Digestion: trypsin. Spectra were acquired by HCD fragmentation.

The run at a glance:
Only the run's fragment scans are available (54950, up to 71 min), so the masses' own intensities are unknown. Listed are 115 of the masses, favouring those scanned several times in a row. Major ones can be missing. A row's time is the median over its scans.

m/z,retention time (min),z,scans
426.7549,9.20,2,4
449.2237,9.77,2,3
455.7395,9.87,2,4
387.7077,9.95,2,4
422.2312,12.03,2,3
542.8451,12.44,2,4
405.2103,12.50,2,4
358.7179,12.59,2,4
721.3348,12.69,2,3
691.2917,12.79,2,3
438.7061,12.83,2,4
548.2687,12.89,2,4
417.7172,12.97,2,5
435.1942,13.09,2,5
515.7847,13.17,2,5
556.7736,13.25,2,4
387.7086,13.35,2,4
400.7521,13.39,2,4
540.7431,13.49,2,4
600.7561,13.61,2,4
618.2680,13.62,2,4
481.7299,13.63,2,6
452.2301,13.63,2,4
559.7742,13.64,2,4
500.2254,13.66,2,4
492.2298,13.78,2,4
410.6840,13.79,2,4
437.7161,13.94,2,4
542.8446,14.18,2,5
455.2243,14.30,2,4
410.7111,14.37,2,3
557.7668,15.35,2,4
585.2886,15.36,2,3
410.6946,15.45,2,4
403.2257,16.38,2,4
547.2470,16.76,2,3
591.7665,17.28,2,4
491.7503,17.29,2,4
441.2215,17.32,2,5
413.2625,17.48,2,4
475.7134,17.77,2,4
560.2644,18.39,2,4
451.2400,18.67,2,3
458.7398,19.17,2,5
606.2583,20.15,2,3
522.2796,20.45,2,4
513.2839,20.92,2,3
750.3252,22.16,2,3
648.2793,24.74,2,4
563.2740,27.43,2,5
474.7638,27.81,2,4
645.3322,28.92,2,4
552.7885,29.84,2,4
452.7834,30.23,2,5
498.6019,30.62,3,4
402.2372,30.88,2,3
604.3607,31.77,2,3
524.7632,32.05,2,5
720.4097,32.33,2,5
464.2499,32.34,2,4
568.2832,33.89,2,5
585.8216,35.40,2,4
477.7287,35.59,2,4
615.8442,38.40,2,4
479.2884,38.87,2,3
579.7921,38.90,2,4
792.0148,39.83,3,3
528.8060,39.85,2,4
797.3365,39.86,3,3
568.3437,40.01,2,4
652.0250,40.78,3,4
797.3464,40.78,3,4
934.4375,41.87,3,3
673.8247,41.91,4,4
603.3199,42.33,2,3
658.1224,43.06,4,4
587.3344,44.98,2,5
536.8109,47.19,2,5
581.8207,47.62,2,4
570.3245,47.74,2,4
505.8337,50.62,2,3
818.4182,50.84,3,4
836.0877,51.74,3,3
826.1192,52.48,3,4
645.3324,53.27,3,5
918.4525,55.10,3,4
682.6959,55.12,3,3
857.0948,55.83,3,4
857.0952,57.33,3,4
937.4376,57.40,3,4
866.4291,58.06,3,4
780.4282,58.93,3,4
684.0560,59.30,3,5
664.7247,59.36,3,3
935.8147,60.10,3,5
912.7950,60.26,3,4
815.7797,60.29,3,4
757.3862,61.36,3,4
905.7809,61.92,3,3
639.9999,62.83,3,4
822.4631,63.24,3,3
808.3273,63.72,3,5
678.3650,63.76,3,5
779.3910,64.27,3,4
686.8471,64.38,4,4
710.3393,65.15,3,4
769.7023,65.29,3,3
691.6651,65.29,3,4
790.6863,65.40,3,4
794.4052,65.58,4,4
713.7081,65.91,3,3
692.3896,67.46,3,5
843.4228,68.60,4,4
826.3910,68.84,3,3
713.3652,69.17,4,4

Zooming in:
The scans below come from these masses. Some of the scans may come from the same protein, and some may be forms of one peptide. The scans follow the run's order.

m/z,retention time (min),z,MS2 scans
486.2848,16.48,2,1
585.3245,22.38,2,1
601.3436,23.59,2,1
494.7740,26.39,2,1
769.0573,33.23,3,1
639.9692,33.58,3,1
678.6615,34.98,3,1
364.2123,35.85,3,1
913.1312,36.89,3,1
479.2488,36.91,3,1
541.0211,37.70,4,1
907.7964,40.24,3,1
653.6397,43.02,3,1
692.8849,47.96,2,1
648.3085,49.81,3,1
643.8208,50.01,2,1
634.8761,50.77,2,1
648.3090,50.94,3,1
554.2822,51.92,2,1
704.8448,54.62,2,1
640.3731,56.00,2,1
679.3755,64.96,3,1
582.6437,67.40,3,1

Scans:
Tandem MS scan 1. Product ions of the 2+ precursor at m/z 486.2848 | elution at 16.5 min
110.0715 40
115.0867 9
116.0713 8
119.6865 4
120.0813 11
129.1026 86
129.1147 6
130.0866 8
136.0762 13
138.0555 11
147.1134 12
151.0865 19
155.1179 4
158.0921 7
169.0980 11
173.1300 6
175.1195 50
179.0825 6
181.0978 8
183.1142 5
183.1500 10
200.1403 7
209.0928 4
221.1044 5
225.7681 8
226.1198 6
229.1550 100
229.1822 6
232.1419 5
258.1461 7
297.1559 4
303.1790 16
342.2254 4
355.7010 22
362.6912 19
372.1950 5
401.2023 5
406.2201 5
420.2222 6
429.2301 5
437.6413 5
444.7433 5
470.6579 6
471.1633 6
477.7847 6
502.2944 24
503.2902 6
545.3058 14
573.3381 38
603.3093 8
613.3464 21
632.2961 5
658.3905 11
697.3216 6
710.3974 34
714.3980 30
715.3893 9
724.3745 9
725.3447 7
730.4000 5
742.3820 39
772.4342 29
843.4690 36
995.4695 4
Proposed sequence: KANILEQR (0.99)
Fragment ions: {"129.1147": "R immonium", "158.0921": "y1-NH3", "175.1195": "y1", "183.1142": "b2-NH3", "200.1403": "b2", "297.1559": "b3-NH3", "303.1790": "y2", "545.3058": "y4", "658.3905": "y5", "772.4342": "y6", "843.4690": "y7"}

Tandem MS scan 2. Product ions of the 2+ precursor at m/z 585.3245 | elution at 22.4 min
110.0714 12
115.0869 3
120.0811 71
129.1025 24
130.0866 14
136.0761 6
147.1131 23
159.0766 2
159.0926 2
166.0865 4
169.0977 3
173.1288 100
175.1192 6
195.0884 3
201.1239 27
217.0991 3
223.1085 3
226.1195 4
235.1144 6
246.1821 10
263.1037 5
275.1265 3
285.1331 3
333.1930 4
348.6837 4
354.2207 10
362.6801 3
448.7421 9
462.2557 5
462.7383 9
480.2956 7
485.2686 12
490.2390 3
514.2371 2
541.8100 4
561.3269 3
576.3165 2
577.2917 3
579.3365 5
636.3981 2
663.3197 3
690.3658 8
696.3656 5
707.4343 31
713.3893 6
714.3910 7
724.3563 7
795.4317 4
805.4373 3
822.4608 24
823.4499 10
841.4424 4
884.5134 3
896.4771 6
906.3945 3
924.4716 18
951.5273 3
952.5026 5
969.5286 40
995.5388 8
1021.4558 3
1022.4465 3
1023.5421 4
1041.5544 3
Proposed sequence: SLFDARPHVK (0.99)
Fragment ions: {"110.0714": "H immonium", "120.0811": "F immonium", "129.1025": "y1-H2O", "130.0866": "y1-NH3", "147.1131": "y1", "173.1288": "a2", "201.1239": "b2", "246.1821": "y2", "263.1037": "int. FD", "354.2207": "y6++", "462.2557": "int. ARPH", "462.7383": "b8++", "480.2956": "y4", "485.2686": "y8++", "490.2390": "int. FDAR", "541.8100": "y9++", "576.3165": "precursor-H2O++", "636.3981": "y5", "690.3658": "b6", "707.4343": "y6", "805.4373": "y7-NH3", "822.4608": "y7", "896.4771": "a8", "924.4716": "b8", "951.5273": "y8-H2O", "952.5026": "y8-NH3", "969.5286": "y8", "995.5388": "a9", "1023.5421": "b9"}

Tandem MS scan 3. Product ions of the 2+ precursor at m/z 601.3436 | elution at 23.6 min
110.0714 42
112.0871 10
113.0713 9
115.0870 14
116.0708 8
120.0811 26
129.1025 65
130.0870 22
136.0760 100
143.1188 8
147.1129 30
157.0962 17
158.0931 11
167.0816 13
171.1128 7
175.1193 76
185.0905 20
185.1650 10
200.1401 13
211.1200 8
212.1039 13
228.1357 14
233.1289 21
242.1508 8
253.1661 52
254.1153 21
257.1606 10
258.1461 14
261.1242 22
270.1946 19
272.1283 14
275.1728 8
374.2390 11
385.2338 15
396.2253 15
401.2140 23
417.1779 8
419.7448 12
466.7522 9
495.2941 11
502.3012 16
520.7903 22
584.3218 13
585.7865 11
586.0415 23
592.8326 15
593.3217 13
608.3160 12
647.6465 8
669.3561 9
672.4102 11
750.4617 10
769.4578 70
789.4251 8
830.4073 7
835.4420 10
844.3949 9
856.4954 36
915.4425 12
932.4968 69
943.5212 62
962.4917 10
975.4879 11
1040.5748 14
Proposed sequence: LRPNLGVYNR (0.99)
Fragment ions: {"112.0871": "R-NH3 immonium", "136.0760": "Y immonium", "158.0931": "y1-NH3", "175.1193": "y1", "253.1661": "b2-NH3", "270.1946": "b2", "466.7522": "y8++", "592.8326": "precursor-NH3++", "608.3160": "y5", "750.4617": "b7", "835.4420": "y7", "932.4968": "y8"}
Apparently also in the isolation window: YPSSPAVQVQK, charge 2, m/z 602.32; its peaks: y1 147.1129, b2 261.1242, y2 275.1728, y3 374.2390, y4 502.3012, y6 672.4102, y7 769.4578, b8 830.4073, y8 856.4954, y9 943.5212, y10 1040.5748

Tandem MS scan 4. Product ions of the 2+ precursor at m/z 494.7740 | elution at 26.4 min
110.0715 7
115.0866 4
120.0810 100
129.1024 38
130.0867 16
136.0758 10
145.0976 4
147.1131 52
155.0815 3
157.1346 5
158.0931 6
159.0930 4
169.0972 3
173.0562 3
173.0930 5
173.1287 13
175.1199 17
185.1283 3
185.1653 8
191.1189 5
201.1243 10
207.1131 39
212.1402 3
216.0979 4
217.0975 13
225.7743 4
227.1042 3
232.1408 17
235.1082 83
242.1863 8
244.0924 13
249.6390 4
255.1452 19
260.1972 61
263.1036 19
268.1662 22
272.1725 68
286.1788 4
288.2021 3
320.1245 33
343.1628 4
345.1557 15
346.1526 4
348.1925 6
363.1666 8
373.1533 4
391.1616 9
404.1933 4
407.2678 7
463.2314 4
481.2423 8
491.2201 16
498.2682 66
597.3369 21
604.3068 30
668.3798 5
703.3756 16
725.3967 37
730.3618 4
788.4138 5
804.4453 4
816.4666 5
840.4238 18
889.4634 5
Proposed sequence: ATLVISGDGR (0.90)
Fragment ions: {"145.0976": "a2", "155.0815": "b2-H2O", "158.0931": "y1-NH3", "173.0930": "b2", "175.1199": "y1", "232.1408": "y2", "268.1662": "b3-H2O", "286.1788": "b3", "404.1933": "y4", "491.2201": "y5", "604.3068": "y6", "703.3756": "y7", "816.4666": "y8"}

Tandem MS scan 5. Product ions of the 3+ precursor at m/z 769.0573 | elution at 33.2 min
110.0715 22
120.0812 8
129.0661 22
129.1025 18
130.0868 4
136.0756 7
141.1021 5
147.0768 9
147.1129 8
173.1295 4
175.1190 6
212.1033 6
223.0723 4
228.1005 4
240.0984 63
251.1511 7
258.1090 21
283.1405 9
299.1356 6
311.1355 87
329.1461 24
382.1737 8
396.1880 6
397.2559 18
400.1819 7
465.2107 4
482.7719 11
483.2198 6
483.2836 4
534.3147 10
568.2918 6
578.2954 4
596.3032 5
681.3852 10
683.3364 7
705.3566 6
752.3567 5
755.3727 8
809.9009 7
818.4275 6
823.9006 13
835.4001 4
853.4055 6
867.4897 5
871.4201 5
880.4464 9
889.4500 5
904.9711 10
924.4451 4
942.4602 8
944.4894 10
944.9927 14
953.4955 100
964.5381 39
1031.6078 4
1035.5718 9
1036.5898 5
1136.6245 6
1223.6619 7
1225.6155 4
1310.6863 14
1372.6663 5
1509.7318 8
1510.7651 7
Proposed sequence: EQAAPPSNSLSSTAPSVFHHLK (0.75)
Fragment ions: {"110.0715": "H immonium", "120.0812": "F immonium", "129.1025": "y1-H2O", "130.0868": "y1-NH3", "147.1129": "y1", "240.0984": "b2-H2O", "251.1511": "int. HL", "258.1090": "b2", "299.1356": "int. PSN", "311.1355": "b3-H2O", "329.1461": "b3", "382.1737": "b4-H2O", "396.1880": "int. PPSN", "397.2559": "y3", "400.1819": "b4", "482.7719": "y8++", "483.2198": "int. PPSNS", "534.3147": "y4", "568.2918": "int. PSVFH", "596.3032": "int. PPSNSL", "681.3852": "y5", "867.4897": "y7", "904.9711": "y17++", "944.4894": "y18-H2O++", "944.9927": "y18-H2O++ isotope", "953.4955": "y18++", "964.5381": "y8", "1035.5718": "y9", "1136.6245": "y10", "1223.6619": "y11", "1310.6863": "y12"}

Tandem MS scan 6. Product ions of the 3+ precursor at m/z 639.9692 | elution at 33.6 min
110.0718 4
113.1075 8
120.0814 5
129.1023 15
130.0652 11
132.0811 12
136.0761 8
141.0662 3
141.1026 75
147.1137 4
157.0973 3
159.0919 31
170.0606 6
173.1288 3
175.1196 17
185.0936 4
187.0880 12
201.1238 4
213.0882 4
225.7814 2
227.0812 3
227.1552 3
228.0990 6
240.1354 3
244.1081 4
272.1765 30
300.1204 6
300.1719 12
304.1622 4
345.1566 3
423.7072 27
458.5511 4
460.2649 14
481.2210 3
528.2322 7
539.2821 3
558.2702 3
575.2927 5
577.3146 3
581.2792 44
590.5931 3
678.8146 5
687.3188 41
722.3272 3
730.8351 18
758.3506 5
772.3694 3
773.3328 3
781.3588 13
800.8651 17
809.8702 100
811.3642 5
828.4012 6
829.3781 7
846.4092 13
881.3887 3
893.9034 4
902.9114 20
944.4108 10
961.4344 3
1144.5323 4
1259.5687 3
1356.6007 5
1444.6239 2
Proposed sequence: IWGTSPDSIDAAEDRER (0.99)
Fragment ions: {"157.0973": "int. SP-CO", "159.0919": "W immonium", "173.1288": "int. SI-CO", "175.1196": "y1", "185.0936": "int. SP", "201.1238": "int. SI", "213.0882": "int. PD", "244.1081": "int. WG", "272.1765": "a2", "300.1204": "int. SPD", "300.1719": "b2", "304.1622": "y2", "345.1566": "int. WGT", "423.7072": "y7++", "460.2649": "y3", "481.2210": "y8++", "528.2322": "int. PDSID", "575.2927": "y4", "581.2792": "y10++", "687.3188": "y12++", "722.3272": "y13-NH3++", "730.8351": "y13++", "758.3506": "y6-NH3", "781.3588": "y14++", "800.8651": "y15-H2O++", "809.8702": "y15++", "828.4012": "y7-H2O", "829.3781": "y7-NH3", "846.4092": "y7", "893.9034": "y16-H2O++", "902.9114": "y16++", "944.4108": "y8-NH3", "961.4344": "y8", "1144.5323": "y10-NH3", "1356.6007": "y12-NH3"}

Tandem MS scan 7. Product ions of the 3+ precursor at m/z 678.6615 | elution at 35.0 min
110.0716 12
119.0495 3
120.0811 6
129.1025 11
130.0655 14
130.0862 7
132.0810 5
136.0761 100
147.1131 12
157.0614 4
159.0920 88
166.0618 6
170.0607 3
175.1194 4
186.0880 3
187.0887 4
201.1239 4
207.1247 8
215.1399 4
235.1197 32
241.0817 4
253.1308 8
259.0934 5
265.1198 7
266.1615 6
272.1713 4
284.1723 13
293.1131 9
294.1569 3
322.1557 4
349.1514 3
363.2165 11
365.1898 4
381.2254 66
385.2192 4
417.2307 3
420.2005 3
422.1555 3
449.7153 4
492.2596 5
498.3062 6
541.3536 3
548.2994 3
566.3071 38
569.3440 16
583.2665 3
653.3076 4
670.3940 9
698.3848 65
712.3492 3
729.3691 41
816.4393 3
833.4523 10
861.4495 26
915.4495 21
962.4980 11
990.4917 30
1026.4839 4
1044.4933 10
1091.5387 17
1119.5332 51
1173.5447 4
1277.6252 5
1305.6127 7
Proposed sequence: LRDIAEYEEWYGQPHK (0.99)
Fragment ions: {"110.0716": "H immonium", "129.1025": "y1-H2O", "130.0862": "y1-NH3", "136.0761": "Y immonium", "147.1131": "y1", "159.0920": "W immonium", "186.0880": "int. GQ", "207.1247": "int. PH-CO", "235.1197": "int. PH", "241.0817": "int. EE-H2O", "259.0934": "int. EE", "265.1198": "int. EY-CO", "266.1615": "y2-H2O", "284.1723": "y2", "293.1131": "int. EY", "349.1514": "int. YGQ", "363.2165": "y3-H2O", "365.1898": "y6++", "381.2254": "y3", "385.2192": "b3", "420.2005": "int. GQPH", "422.1555": "int. EYE", "449.7153": "y7-NH3++", "492.2596": "y4-NH3", "498.3062": "b4", "566.3071": "y5", "569.3440": "b5", "653.3076": "b10++", "670.3940": "a6", "698.3848": "b6", "712.3492": "y6-NH3", "729.3691": "y6", "833.4523": "a7", "861.4495": "b7", "915.4495": "y7", "962.4980": "a8", "990.4917": "b8", "1026.4839": "y8-H2O", "1044.4933": "y8", "1091.5387": "a9", "1119.5332": "b9", "1173.5447": "y9", "1277.6252": "a10", "1305.6127": "b10"}

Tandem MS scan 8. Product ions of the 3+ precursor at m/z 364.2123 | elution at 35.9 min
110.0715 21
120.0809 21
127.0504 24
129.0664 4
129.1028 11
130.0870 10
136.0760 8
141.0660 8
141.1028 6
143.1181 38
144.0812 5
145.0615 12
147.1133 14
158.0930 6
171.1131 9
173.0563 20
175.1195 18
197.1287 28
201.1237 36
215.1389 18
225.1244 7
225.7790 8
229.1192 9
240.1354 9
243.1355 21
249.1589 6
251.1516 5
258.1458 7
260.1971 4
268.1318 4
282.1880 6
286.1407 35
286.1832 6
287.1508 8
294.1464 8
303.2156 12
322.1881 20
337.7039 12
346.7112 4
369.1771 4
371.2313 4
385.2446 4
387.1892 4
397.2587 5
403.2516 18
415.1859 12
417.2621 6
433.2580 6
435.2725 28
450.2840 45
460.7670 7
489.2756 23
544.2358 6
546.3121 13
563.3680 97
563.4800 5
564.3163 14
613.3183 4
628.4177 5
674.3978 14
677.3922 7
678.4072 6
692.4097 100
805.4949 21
Proposed sequence: IGDLELFRK (0.99)
Fragment ions: {"120.0809": "F immonium", "129.1028": "y1-H2O", "130.0870": "y1-NH3", "143.1181": "a2", "145.0615": "int. GD-CO", "147.1133": "y1", "171.1131": "b2", "173.0563": "int. GD", "201.1237": "int. DL-CO", "215.1389": "int. LE-CO", "225.1244": "int. LE-H2O", "229.1192": "int. DL", "243.1355": "int. LE", "258.1458": "a3", "268.1318": "b3-H2O", "282.1880": "y4++", "286.1407": "b3", "303.2156": "y2", "337.7039": "y5-H2O++", "346.7112": "y5++", "403.2516": "y6++", "415.1859": "int. GDLE", "417.2621": "int. LFR", "433.2580": "y3-NH3", "450.2840": "y3", "460.7670": "y7++", "489.2756": "y8++", "563.3680": "y4", "674.3978": "y5-H2O", "692.4097": "y5", "805.4949": "y6"}

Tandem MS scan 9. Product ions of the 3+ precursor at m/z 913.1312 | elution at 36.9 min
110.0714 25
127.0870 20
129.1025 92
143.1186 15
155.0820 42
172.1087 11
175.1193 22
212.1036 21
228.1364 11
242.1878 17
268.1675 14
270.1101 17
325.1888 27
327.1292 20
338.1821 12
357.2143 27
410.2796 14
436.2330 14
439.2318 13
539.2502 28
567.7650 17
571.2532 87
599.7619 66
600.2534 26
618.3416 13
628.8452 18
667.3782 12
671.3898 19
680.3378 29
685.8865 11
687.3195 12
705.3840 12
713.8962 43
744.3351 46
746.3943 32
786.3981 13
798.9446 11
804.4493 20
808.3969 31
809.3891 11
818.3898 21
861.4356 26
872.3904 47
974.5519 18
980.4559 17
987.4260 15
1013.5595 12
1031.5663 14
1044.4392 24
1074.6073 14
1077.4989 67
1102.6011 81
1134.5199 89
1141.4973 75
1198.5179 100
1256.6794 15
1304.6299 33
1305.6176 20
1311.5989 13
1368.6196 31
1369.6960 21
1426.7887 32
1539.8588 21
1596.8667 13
Proposed sequence: LKDPNVHGIGAPGIGIGPGDQGTM[Oxidation]TYR (0.99)
Fragment ions: {"110.0714": "H immonium", "127.0870": "int. PG-CO", "155.0820": "int. PG", "175.1193": "y1", "212.1036": "int. PN", "228.1364": "int. GIG", "242.1878": "b2", "268.1675": "int. PGI", "270.1101": "int. PGD", "325.1888": "b6-H2O++", "327.1292": "int. DPN", "338.1821": "y2", "357.2143": "b3", "439.2318": "y3", "539.2502": "y10-CH4SO++", "567.7650": "y11-CH4SO++", "571.2532": "y10++", "599.7619": "y11++", "618.3416": "int. PNVHGI", "628.8452": "b13++", "667.3782": "b6", "680.3378": "y6-CH4SO", "687.3195": "y5", "705.3840": "b15-NH3++", "713.8962": "b15++", "744.3351": "y6", "786.3981": "y16-CH4SO++", "798.9446": "b17++", "804.4493": "b7", "808.3969": "y7-CH4SO", "809.3891": "y16-H2O++", "818.3898": "y16++", "872.3904": "y7", "974.5519": "b9", "987.4260": "y8", "1013.5595": "b10-H2O", "1031.5663": "b10", "1044.4392": "y9", "1074.6073": "a11", "1077.4989": "y10-CH4SO", "1102.6011": "b11", "1134.5199": "y11-CH4SO", "1141.4973": "y10", "1198.5179": "y11", "1256.6794": "b13", "1304.6299": "y13-CH4SO", "1311.5989": "y12", "1368.6196": "y13", "1426.7887": "b15", "1539.8588": "b16", "1596.8667": "b17"}

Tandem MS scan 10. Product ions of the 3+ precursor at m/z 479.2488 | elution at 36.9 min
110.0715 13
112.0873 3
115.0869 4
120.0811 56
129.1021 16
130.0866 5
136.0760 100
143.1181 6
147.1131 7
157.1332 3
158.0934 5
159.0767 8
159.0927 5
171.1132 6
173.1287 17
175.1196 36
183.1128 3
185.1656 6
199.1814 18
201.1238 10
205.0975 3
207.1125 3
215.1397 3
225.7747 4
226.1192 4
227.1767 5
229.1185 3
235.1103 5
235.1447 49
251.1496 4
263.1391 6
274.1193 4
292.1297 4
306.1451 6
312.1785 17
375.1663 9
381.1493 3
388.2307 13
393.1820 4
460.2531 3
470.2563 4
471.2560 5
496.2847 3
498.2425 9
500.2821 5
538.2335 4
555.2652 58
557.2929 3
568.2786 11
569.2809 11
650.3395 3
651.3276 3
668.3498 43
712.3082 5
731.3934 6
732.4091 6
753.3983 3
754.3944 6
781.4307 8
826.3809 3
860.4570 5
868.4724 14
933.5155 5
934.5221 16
Proposed sequence: YVTGFSIIGGEHR (0.99)
Fragment ions: {"110.0715": "H immonium", "112.0873": "R-NH3 immonium", "120.0811": "F immonium", "136.0760": "Y immonium", "143.1181": "int. IG-CO", "158.0934": "y1-NH3", "159.0767": "int. TG", "171.1132": "int. IG", "173.1287": "int. VT-CO", "175.1196": "y1", "183.1128": "int. VT-H2O", "199.1814": "int. II-CO", "201.1238": "int. VT", "205.0975": "int. GF", "207.1125": "int. FS-CO", "227.1767": "int. II", "235.1103": "int. FS", "235.1447": "a2", "263.1391": "b2", "274.1193": "int. GFS-H2O", "292.1297": "int. GFS", "306.1451": "int. TGF", "312.1785": "y2", "498.2425": "y4", "538.2335": "y5-NH3", "555.2652": "y5", "568.2786": "b5", "650.3395": "y6-H2O", "651.3276": "y6-NH3", "668.3498": "y6", "781.4307": "y7", "868.4724": "y8"}

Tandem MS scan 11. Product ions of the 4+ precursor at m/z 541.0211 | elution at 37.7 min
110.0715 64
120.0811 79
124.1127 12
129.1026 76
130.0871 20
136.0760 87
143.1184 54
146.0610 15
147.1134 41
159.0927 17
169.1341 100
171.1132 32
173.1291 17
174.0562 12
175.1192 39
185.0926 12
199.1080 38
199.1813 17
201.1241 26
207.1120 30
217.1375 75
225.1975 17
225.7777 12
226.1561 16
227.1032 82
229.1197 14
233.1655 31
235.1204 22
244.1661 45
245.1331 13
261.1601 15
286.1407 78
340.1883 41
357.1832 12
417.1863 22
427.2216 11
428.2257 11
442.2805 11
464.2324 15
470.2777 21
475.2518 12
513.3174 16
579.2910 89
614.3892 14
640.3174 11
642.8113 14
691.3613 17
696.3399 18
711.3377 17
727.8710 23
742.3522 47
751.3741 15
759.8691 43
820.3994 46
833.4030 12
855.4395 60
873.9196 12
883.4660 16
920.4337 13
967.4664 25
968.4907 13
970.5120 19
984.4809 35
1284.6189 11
Proposed sequence: IMGLDLPHGGHLSHGFM[Oxidation]TPK (0.99)
Fragment ions: {"110.0715": "H immonium", "120.0811": "F immonium", "129.1026": "y1-H2O", "130.0871": "y1-NH3", "147.1134": "y1", "217.1375": "a2", "226.1561": "y2-H2O", "244.1661": "y2", "245.1331": "b2", "286.1407": "int. GLD", "642.8113": "y12++", "696.3399": "y6", "711.3377": "y13++", "727.8710": "y14-CH4SO++", "759.8691": "y14++", "833.4030": "y7", "873.9196": "y16++", "920.4337": "y8", "1284.6189": "y12"}

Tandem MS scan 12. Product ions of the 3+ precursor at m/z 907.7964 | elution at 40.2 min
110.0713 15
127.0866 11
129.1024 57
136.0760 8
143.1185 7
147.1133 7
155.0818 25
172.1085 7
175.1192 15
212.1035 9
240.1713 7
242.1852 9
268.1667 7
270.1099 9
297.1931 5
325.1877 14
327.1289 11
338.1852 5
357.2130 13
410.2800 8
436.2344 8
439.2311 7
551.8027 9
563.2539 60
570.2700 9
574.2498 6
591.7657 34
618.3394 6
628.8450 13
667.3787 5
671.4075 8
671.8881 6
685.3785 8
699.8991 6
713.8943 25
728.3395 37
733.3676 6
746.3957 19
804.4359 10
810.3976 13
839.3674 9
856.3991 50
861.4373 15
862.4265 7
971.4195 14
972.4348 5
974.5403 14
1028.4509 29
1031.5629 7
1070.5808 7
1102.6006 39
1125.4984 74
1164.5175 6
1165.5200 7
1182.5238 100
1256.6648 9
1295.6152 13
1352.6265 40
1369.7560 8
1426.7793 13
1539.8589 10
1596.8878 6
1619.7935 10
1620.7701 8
Compared with scan 9, the neutral mass is about 16.00 Da lighter. Shared peaks include that scan's b13++, b15, b15++, b16, b17, y1, y2 and y3. Moved by the same mass: scan 9's y6 to 728.3395, y7 to 856.3991, y8 to 971.4195, y9 to 1028.4509, y10 to 1125.4984.
Proposed sequence: LKDPNVHGIGAPGIGIGPGDQGTMTYR (0.98)
Fragment ions: {"110.0713": "H immonium", "127.0866": "int. PG-CO", "136.0760": "Y immonium", "155.0818": "int. PG", "175.1192": "y1", "212.1035": "int. PN", "242.1852": "b2", "268.1667": "int. PGI", "270.1099": "int. PGD", "325.1877": "b6-H2O++", "327.1289": "int. DPN", "338.1852": "y2", "357.2130": "b3", "439.2311": "y3", "551.8027": "b11++", "563.2539": "y10++", "570.2700": "y4", "591.7657": "y11++", "618.3394": "int. PNVHGI", "628.8450": "b13++", "667.3787": "b6", "685.3785": "b14++", "713.8943": "b15++", "728.3395": "y6", "733.3676": "y14++", "804.4359": "b7", "810.3976": "y16++", "839.3674": "y7-NH3", "856.3991": "y7", "971.4195": "y8", "974.5403": "b9", "1028.4509": "y9", "1031.5629": "b10", "1102.6006": "b11", "1125.4984": "y10", "1164.5175": "y11-H2O", "1165.5200": "y11-H2O isotope", "1182.5238": "y11", "1256.6648": "b13", "1295.6152": "y12", "1352.6265": "y13", "1369.7560": "b14", "1426.7793": "b15", "1539.8589": "b16", "1596.8878": "b17", "1619.7935": "y16"}

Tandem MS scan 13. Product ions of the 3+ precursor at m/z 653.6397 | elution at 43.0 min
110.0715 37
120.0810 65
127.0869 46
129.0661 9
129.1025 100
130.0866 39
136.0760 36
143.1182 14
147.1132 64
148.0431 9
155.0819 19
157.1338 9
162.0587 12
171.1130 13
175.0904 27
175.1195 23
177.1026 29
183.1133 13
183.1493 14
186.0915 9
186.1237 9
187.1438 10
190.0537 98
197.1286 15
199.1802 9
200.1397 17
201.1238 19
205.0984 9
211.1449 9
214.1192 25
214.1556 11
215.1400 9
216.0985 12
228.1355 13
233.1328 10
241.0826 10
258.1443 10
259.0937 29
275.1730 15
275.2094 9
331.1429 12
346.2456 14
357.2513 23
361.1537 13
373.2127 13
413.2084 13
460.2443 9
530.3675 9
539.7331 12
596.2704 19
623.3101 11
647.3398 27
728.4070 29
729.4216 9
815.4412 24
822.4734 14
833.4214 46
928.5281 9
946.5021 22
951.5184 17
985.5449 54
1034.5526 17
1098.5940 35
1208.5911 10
Proposed sequence: [Acetyl]-M[Oxidation]EEVTNVM[Oxidation]EYEAIAKK (0.90)
Fragment ions: {"129.1025": "y1-H2O", "130.0866": "y1-NH3", "136.0760": "Y immonium", "147.1132": "y1", "162.0587": "a1", "190.0537": "b1", "275.2094": "y2", "346.2456": "y3", "361.1537": "int. NVM[Oxidation]", "530.3675": "y5", "822.4734": "y7", "951.5184": "y8", "1034.5526": "y9-CH4SO"}
Apparently also in the isolation window: AMQVDTTLIGLSPQEAKR, charge 3, m/z 653.35; its peaks: y1 175.1195, b3 331.1429, y6 728.4070, y7 815.4412, y8 928.5281, y9 985.5449

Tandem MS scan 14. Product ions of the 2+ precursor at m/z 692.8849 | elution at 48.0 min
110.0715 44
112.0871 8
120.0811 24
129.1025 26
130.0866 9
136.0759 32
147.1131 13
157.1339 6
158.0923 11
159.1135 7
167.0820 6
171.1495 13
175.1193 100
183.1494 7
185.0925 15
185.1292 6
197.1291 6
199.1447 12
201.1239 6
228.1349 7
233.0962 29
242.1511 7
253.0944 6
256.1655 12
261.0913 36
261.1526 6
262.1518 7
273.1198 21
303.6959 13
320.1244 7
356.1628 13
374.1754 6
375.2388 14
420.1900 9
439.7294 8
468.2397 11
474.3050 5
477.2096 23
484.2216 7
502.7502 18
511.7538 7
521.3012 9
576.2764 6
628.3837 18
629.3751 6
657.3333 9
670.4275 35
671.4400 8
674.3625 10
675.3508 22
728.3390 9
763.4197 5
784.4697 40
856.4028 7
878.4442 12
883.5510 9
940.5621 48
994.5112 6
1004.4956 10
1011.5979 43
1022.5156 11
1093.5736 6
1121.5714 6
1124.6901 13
Proposed sequence: EMLAGVNPVVISR (0.99)
Fragment ions: {"112.0871": "R-NH3 immonium", "157.1339": "int. LA-CO", "158.0923": "y1-NH3", "171.1495": "int. VV-CO", "175.1193": "y1", "185.1292": "int. LA", "197.1291": "int. PV", "199.1447": "int. VV", "201.1239": "int. IS", "228.1349": "int. AGV", "233.0962": "a2", "242.1511": "int. LAG", "261.0913": "b2", "262.1518": "y2", "356.1628": "b3-H2O", "374.1754": "b3", "375.2388": "y3", "474.3050": "y4", "484.2216": "b5-H2O", "670.4275": "y6", "784.4697": "y7", "940.5621": "y9", "1011.5979": "y10", "1124.6901": "y11"}

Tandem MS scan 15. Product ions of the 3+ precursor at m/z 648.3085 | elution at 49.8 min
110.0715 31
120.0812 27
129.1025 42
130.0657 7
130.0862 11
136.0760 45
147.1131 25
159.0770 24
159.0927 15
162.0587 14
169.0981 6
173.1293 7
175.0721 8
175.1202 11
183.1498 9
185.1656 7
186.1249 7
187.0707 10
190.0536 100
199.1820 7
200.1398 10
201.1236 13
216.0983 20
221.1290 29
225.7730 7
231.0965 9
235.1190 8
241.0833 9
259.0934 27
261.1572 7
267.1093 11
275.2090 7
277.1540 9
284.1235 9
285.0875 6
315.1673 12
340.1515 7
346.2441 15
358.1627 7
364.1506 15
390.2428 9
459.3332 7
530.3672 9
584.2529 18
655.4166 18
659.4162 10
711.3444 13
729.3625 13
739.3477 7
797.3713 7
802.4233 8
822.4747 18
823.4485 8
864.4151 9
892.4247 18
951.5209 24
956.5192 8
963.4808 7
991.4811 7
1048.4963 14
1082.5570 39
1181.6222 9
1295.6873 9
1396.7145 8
Compared with scan 13, this peptide measures about 15.99 Da lighter. Recurring here: that scan's b1, y1, y2, y3, y5, y7 and y8.
Proposed sequence: [Acetyl]-M[Oxidation]EEVTNVMEYEAIAKK (0.99)
Fragment ions: {"129.1025": "y1-H2O", "130.0862": "y1-NH3", "136.0760": "Y immonium", "147.1131": "y1", "162.0587": "a1", "190.0536": "b1", "275.2090": "y2", "315.1673": "int. VTN", "340.1515": "int. EEV-H2O", "346.2441": "y3", "358.1627": "int. EEV", "364.1506": "int. YEA", "459.3332": "y4", "530.3672": "y5", "659.4162": "y6", "797.3713": "b7-CH4SO", "822.4747": "y7", "951.5209": "y8", "1082.5570": "y9", "1181.6222": "y10", "1295.6873": "y11", "1396.7145": "y12"}

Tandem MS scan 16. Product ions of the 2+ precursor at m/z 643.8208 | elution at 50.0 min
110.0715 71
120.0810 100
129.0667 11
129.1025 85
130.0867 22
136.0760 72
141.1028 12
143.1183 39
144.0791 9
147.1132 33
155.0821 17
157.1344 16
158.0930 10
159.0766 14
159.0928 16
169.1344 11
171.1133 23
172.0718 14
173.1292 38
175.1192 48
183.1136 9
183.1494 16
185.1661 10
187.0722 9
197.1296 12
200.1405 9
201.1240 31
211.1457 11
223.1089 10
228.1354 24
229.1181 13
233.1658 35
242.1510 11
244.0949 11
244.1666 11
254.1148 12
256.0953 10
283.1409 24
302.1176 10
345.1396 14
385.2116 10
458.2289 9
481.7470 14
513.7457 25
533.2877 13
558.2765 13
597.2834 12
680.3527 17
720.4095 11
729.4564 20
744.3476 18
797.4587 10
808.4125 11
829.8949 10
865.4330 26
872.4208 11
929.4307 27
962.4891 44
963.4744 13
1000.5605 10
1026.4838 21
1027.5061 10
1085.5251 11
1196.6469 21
Proposed sequence: IFPGQFFM[Oxidation]AGR (0.99)
Fragment ions: {"120.0810": "F immonium", "158.0930": "y1-NH3", "175.1192": "y1", "233.1658": "a2", "283.1409": "int. PGQ", "481.7470": "y9-CH4SO++", "513.7457": "y9++", "533.2877": "y5-CH4SO", "597.2834": "y5", "680.3527": "y6-CH4SO", "744.3476": "y6", "808.4125": "y7-CH4SO", "865.4330": "y8-CH4SO", "929.4307": "y8", "962.4891": "y9-CH4SO", "1026.4838": "y9"}

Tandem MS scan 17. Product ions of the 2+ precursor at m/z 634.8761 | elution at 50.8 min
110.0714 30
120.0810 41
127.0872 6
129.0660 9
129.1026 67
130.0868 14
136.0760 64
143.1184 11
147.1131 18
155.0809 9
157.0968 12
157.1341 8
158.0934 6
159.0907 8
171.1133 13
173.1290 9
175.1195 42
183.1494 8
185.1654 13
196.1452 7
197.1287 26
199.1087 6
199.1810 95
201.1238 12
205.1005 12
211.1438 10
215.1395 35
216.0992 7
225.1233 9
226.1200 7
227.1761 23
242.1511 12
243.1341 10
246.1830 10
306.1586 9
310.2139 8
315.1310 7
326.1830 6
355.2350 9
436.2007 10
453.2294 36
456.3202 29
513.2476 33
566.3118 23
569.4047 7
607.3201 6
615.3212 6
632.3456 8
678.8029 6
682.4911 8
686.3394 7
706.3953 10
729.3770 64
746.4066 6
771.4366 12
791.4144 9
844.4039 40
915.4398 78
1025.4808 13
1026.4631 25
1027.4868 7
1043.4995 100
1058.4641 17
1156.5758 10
Proposed sequence: EIESQLLPIVK (0.90)
Fragment ions: {"129.1026": "y1-H2O", "130.0868": "y1-NH3", "147.1131": "y1", "215.1395": "a2", "225.1233": "b2-H2O", "243.1341": "b2", "246.1830": "y2", "456.3202": "y4", "569.4047": "y5", "682.4911": "y6"}

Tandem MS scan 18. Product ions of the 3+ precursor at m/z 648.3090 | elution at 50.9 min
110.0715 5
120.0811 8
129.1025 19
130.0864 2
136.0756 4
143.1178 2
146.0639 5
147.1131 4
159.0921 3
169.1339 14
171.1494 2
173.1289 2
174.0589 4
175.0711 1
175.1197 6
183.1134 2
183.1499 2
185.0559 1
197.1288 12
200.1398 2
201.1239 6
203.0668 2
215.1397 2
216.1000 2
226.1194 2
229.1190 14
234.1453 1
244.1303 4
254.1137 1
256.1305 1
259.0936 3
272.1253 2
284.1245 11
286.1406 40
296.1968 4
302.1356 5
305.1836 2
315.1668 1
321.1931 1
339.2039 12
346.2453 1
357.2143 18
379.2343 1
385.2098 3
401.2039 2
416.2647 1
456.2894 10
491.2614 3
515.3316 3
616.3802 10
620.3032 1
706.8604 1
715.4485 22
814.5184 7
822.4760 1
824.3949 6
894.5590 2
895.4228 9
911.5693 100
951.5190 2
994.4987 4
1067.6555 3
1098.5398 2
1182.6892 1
Same precursor as scan 15. A modification may sit on another residue here, which would move the fragments between the two sites. Shared peaks include scan 15's y1, y3, y7 and y8.
Proposed sequence: [Acetyl]-MEEVTNVM[Oxidation]EYEAIAKK (0.90)
Fragment ions: {"129.1025": "y1-H2O", "130.0864": "y1-NH3", "136.0756": "Y immonium", "146.0639": "a1", "147.1131": "y1", "174.0589": "b1", "346.2453": "y3", "706.8604": "y12++", "822.4760": "y7", "951.5190": "y8"}
Apparently also in the isolation window: LDGVPVVTVQLR, charge 2, m/z 648.39; its peaks: y1 175.1197, b2 229.1190, b3 286.1406, b4 385.2098, y3 416.2647, y4 515.3316, y5 616.3802, y6 715.4485, y7 814.5184, y8 911.5693, y10 1067.6555, y11 1182.6892

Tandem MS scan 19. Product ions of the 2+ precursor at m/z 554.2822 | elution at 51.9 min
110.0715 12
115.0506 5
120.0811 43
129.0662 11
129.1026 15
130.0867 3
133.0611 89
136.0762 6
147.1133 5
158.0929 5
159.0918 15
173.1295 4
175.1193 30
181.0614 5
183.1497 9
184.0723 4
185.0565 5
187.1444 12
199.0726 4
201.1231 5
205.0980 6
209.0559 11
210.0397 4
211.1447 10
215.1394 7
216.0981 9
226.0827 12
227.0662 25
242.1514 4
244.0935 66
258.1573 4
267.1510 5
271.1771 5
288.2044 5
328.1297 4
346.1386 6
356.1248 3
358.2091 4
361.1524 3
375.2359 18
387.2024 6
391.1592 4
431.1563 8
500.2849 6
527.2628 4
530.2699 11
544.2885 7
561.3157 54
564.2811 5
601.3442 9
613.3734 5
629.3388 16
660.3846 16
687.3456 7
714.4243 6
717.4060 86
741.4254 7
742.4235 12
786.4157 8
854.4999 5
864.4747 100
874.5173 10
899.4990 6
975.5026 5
Proposed sequence: DQFGVWSIR (0.99)
Fragment ions: {"120.0811": "F immonium", "158.0929": "y1-NH3", "159.0918": "W immonium", "173.1295": "int. SI-CO", "175.1193": "y1", "201.1231": "int. SI", "205.0980": "int. FG", "216.0981": "a2", "226.0827": "b2-H2O", "227.0662": "b2-NH3", "244.0935": "b2", "271.1771": "y2-NH3", "288.2044": "y2", "358.2091": "y3-NH3", "375.2359": "y3", "387.2024": "int. WSI", "391.1592": "b3", "431.1563": "b4-NH3", "544.2885": "y4-NH3", "561.3157": "y4", "660.3846": "y5", "717.4060": "y6", "864.4747": "y7", "975.5026": "y8-NH3"}
Apparently also in the isolation window: RSTGQVLLQLLEM[Oxidation]R, charge 3, m/z 553.98; its peaks: b5 530.2699, y4 564.2811, b6 629.3388, b7 742.4235

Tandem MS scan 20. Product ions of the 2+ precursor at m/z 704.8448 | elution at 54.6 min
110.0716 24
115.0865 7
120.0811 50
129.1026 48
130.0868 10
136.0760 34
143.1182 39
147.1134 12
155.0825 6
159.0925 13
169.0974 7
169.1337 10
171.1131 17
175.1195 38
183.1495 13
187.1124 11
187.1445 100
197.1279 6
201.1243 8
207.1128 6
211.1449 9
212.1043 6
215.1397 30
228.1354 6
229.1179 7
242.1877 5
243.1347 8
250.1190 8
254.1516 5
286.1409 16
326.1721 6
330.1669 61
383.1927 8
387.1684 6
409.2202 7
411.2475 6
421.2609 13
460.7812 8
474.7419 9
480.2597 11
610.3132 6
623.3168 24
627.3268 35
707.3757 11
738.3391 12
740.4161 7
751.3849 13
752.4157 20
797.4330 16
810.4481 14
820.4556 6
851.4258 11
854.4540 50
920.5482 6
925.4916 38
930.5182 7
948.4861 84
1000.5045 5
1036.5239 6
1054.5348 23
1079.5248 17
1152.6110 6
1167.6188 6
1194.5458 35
Proposed sequence: TIDMPLDSDVFR (0.99)
Fragment ions: {"120.0811": "F immonium", "175.1195": "y1", "183.1495": "int. PL-CO", "187.1445": "a2", "197.1279": "b2-H2O", "201.1243": "int. ID-CO", "211.1449": "int. PL", "215.1397": "b2", "229.1179": "int. ID", "326.1721": "int. PLD", "330.1669": "b3", "421.2609": "y3", "474.7419": "y8++", "623.3168": "y5", "738.3391": "y6", "851.4258": "y7", "948.4861": "y8", "1079.5248": "y9", "1194.5458": "y10"}
Apparently also in the isolation window: LKPIGDAGPVIEAGGIFAYAR, charge 3, m/z 705.73; its peaks: b2 242.1877, y3 409.2202, y4 480.2597, y5 627.3268, y6 740.4161, y7 797.4330, y8 854.4540, y9 925.4916, y10 1054.5348, y11 1167.6188

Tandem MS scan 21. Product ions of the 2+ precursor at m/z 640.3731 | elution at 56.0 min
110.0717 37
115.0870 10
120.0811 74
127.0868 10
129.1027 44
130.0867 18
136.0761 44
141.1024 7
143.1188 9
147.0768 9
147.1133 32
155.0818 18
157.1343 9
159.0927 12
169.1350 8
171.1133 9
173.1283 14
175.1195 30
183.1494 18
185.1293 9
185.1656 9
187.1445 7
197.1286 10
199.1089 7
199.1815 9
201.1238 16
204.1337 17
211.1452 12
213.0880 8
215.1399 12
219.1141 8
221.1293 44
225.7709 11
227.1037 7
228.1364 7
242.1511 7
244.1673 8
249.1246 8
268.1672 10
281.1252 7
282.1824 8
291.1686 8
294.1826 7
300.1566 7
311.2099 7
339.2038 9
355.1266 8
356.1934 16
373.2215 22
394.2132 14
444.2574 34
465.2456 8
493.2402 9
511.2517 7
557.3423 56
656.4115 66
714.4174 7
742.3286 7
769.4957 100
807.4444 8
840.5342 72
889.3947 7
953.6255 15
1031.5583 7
Proposed sequence: GDGPLALVLAPTR (0.99)
Fragment ions: {"175.1195": "y1", "268.1672": "int. GPL", "282.1824": "int. PLA", "339.2038": "int. GPLA", "356.1934": "y3-NH3", "373.2215": "y3", "444.2574": "y4", "493.2402": "b6-H2O", "511.2517": "b6", "557.3423": "y5", "656.4115": "y6", "769.4957": "y7", "840.5342": "y8", "953.6255": "y9"}

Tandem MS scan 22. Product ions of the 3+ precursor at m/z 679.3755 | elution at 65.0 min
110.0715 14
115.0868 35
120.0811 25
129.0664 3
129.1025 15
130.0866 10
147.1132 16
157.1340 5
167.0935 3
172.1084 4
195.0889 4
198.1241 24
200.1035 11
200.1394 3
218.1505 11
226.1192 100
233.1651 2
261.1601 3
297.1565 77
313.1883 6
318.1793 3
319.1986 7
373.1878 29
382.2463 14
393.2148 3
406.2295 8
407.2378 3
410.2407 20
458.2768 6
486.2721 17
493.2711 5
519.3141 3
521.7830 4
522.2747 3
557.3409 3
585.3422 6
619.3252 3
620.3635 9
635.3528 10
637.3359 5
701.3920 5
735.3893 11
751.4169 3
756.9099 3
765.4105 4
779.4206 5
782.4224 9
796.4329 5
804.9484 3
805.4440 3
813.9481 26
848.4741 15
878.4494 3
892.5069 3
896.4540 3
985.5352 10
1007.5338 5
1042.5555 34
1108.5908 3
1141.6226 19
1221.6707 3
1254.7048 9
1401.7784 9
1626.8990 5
Proposed sequence: PQAIPQFLVGHLDTLSTAK (0.99)
Fragment ions: {"110.0715": "H immonium", "120.0811": "F immonium", "129.1025": "y1-H2O", "130.0866": "y1-NH3", "147.1132": "y1", "167.0935": "int. GH-CO", "172.1084": "int. QA-CO", "195.0889": "int. GH", "198.1241": "a2", "200.1035": "int. QA", "200.1394": "y2-H2O", "218.1505": "y2", "226.1192": "b2", "233.1651": "int. FL-CO", "261.1601": "int. FL", "297.1565": "b3", "313.1883": "int. QAI", "319.1986": "y3", "373.1878": "int. PQF", "382.2463": "a4", "393.2148": "b4-NH3", "406.2295": "y4", "407.2378": "int. LVGH", "410.2407": "b4", "486.2721": "int. IPQF", "493.2711": "y9++", "519.3141": "y5", "521.7830": "y10++", "585.3422": "int. PQFLV", "620.3635": "y6", "635.3528": "b6", "701.3920": "y13++", "735.3893": "y7", "756.9099": "y14-NH3++", "782.4224": "b7", "804.9484": "y15-H2O++", "805.4440": "y15-H2O++ isotope", "813.9481": "y15++", "848.4741": "y8", "985.5352": "y9", "1042.5555": "y10", "1141.6226": "y11", "1254.7048": "y12", "1401.7784": "y13", "1626.8990": "y15"}

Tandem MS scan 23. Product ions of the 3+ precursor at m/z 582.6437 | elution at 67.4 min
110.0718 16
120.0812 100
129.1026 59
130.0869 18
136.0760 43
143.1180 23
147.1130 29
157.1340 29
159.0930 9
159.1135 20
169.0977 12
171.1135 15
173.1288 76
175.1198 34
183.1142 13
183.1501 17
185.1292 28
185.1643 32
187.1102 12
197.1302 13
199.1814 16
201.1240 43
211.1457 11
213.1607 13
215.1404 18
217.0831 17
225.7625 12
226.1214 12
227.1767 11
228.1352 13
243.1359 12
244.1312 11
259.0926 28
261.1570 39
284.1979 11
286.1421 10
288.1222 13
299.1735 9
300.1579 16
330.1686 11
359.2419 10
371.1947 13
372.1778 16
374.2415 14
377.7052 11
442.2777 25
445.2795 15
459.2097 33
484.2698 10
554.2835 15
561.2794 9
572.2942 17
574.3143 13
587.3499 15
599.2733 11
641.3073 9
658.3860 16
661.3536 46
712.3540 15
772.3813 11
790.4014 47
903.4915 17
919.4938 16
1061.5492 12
Proposed sequence: TVEEIISALESEALNK (0.99)
Fragment ions: {"129.1026": "y1-H2O", "130.0869": "y1-NH3", "147.1130": "y1", "173.1288": "a2", "183.1142": "b2-H2O", "201.1240": "b2", "244.1312": "y2-NH3", "261.1570": "y2", "288.1222": "int. SEA", "299.1735": "int. ALN", "330.1686": "b3", "372.1778": "int. EEI", "374.2415": "y3", "445.2795": "y4", "459.2097": "b4", "554.2835": "b5-H2O", "572.2942": "b5", "574.3143": "y5", "661.3536": "y6", "772.3813": "y7-H2O", "790.4014": "y7", "1061.5492": "y10"}

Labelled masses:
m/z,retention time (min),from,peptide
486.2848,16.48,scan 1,KANILEQR
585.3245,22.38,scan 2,SLFDARPHVK
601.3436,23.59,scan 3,LRPNLGVYNR
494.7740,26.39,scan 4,ATLVISGDGR
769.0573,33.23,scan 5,EQAAPPSNSLSSTAPSVFHHLK (uncertain)
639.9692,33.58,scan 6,IWGTSPDSIDAAEDRER
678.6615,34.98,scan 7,LRDIAEYEEWYGQPHK
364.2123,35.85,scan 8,IGDLELFRK
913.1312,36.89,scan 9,LKDPNVHGIGAPGIGIGPGDQGTM[Oxidation]TYR
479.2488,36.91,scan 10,YVTGFSIIGGEHR
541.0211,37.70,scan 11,IMGLDLPHGGHLSHGFM[Oxidation]TPK
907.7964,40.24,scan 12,LKDPNVHGIGAPGIGIGPGDQGTMTYR
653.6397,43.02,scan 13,[Acetyl]-M[Oxidation]EEVTNVM[Oxidation]EYEAIAKK
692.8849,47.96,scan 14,EMLAGVNPVVISR
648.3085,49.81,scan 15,[Acetyl]-M[Oxidation]EEVTNVMEYEAIAKK
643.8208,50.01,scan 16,IFPGQFFM[Oxidation]AGR
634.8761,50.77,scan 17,EIESQLLPIVK
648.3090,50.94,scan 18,[Acetyl]-MEEVTNVM[Oxidation]EYEAIAKK
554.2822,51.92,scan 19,DQFGVWSIR
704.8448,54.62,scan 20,TIDMPLDSDVFR
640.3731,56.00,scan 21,GDGPLALVLAPTR
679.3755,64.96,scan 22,PQAIPQFLVGHLDTLSTAK
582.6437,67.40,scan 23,TVEEIISALESEALNK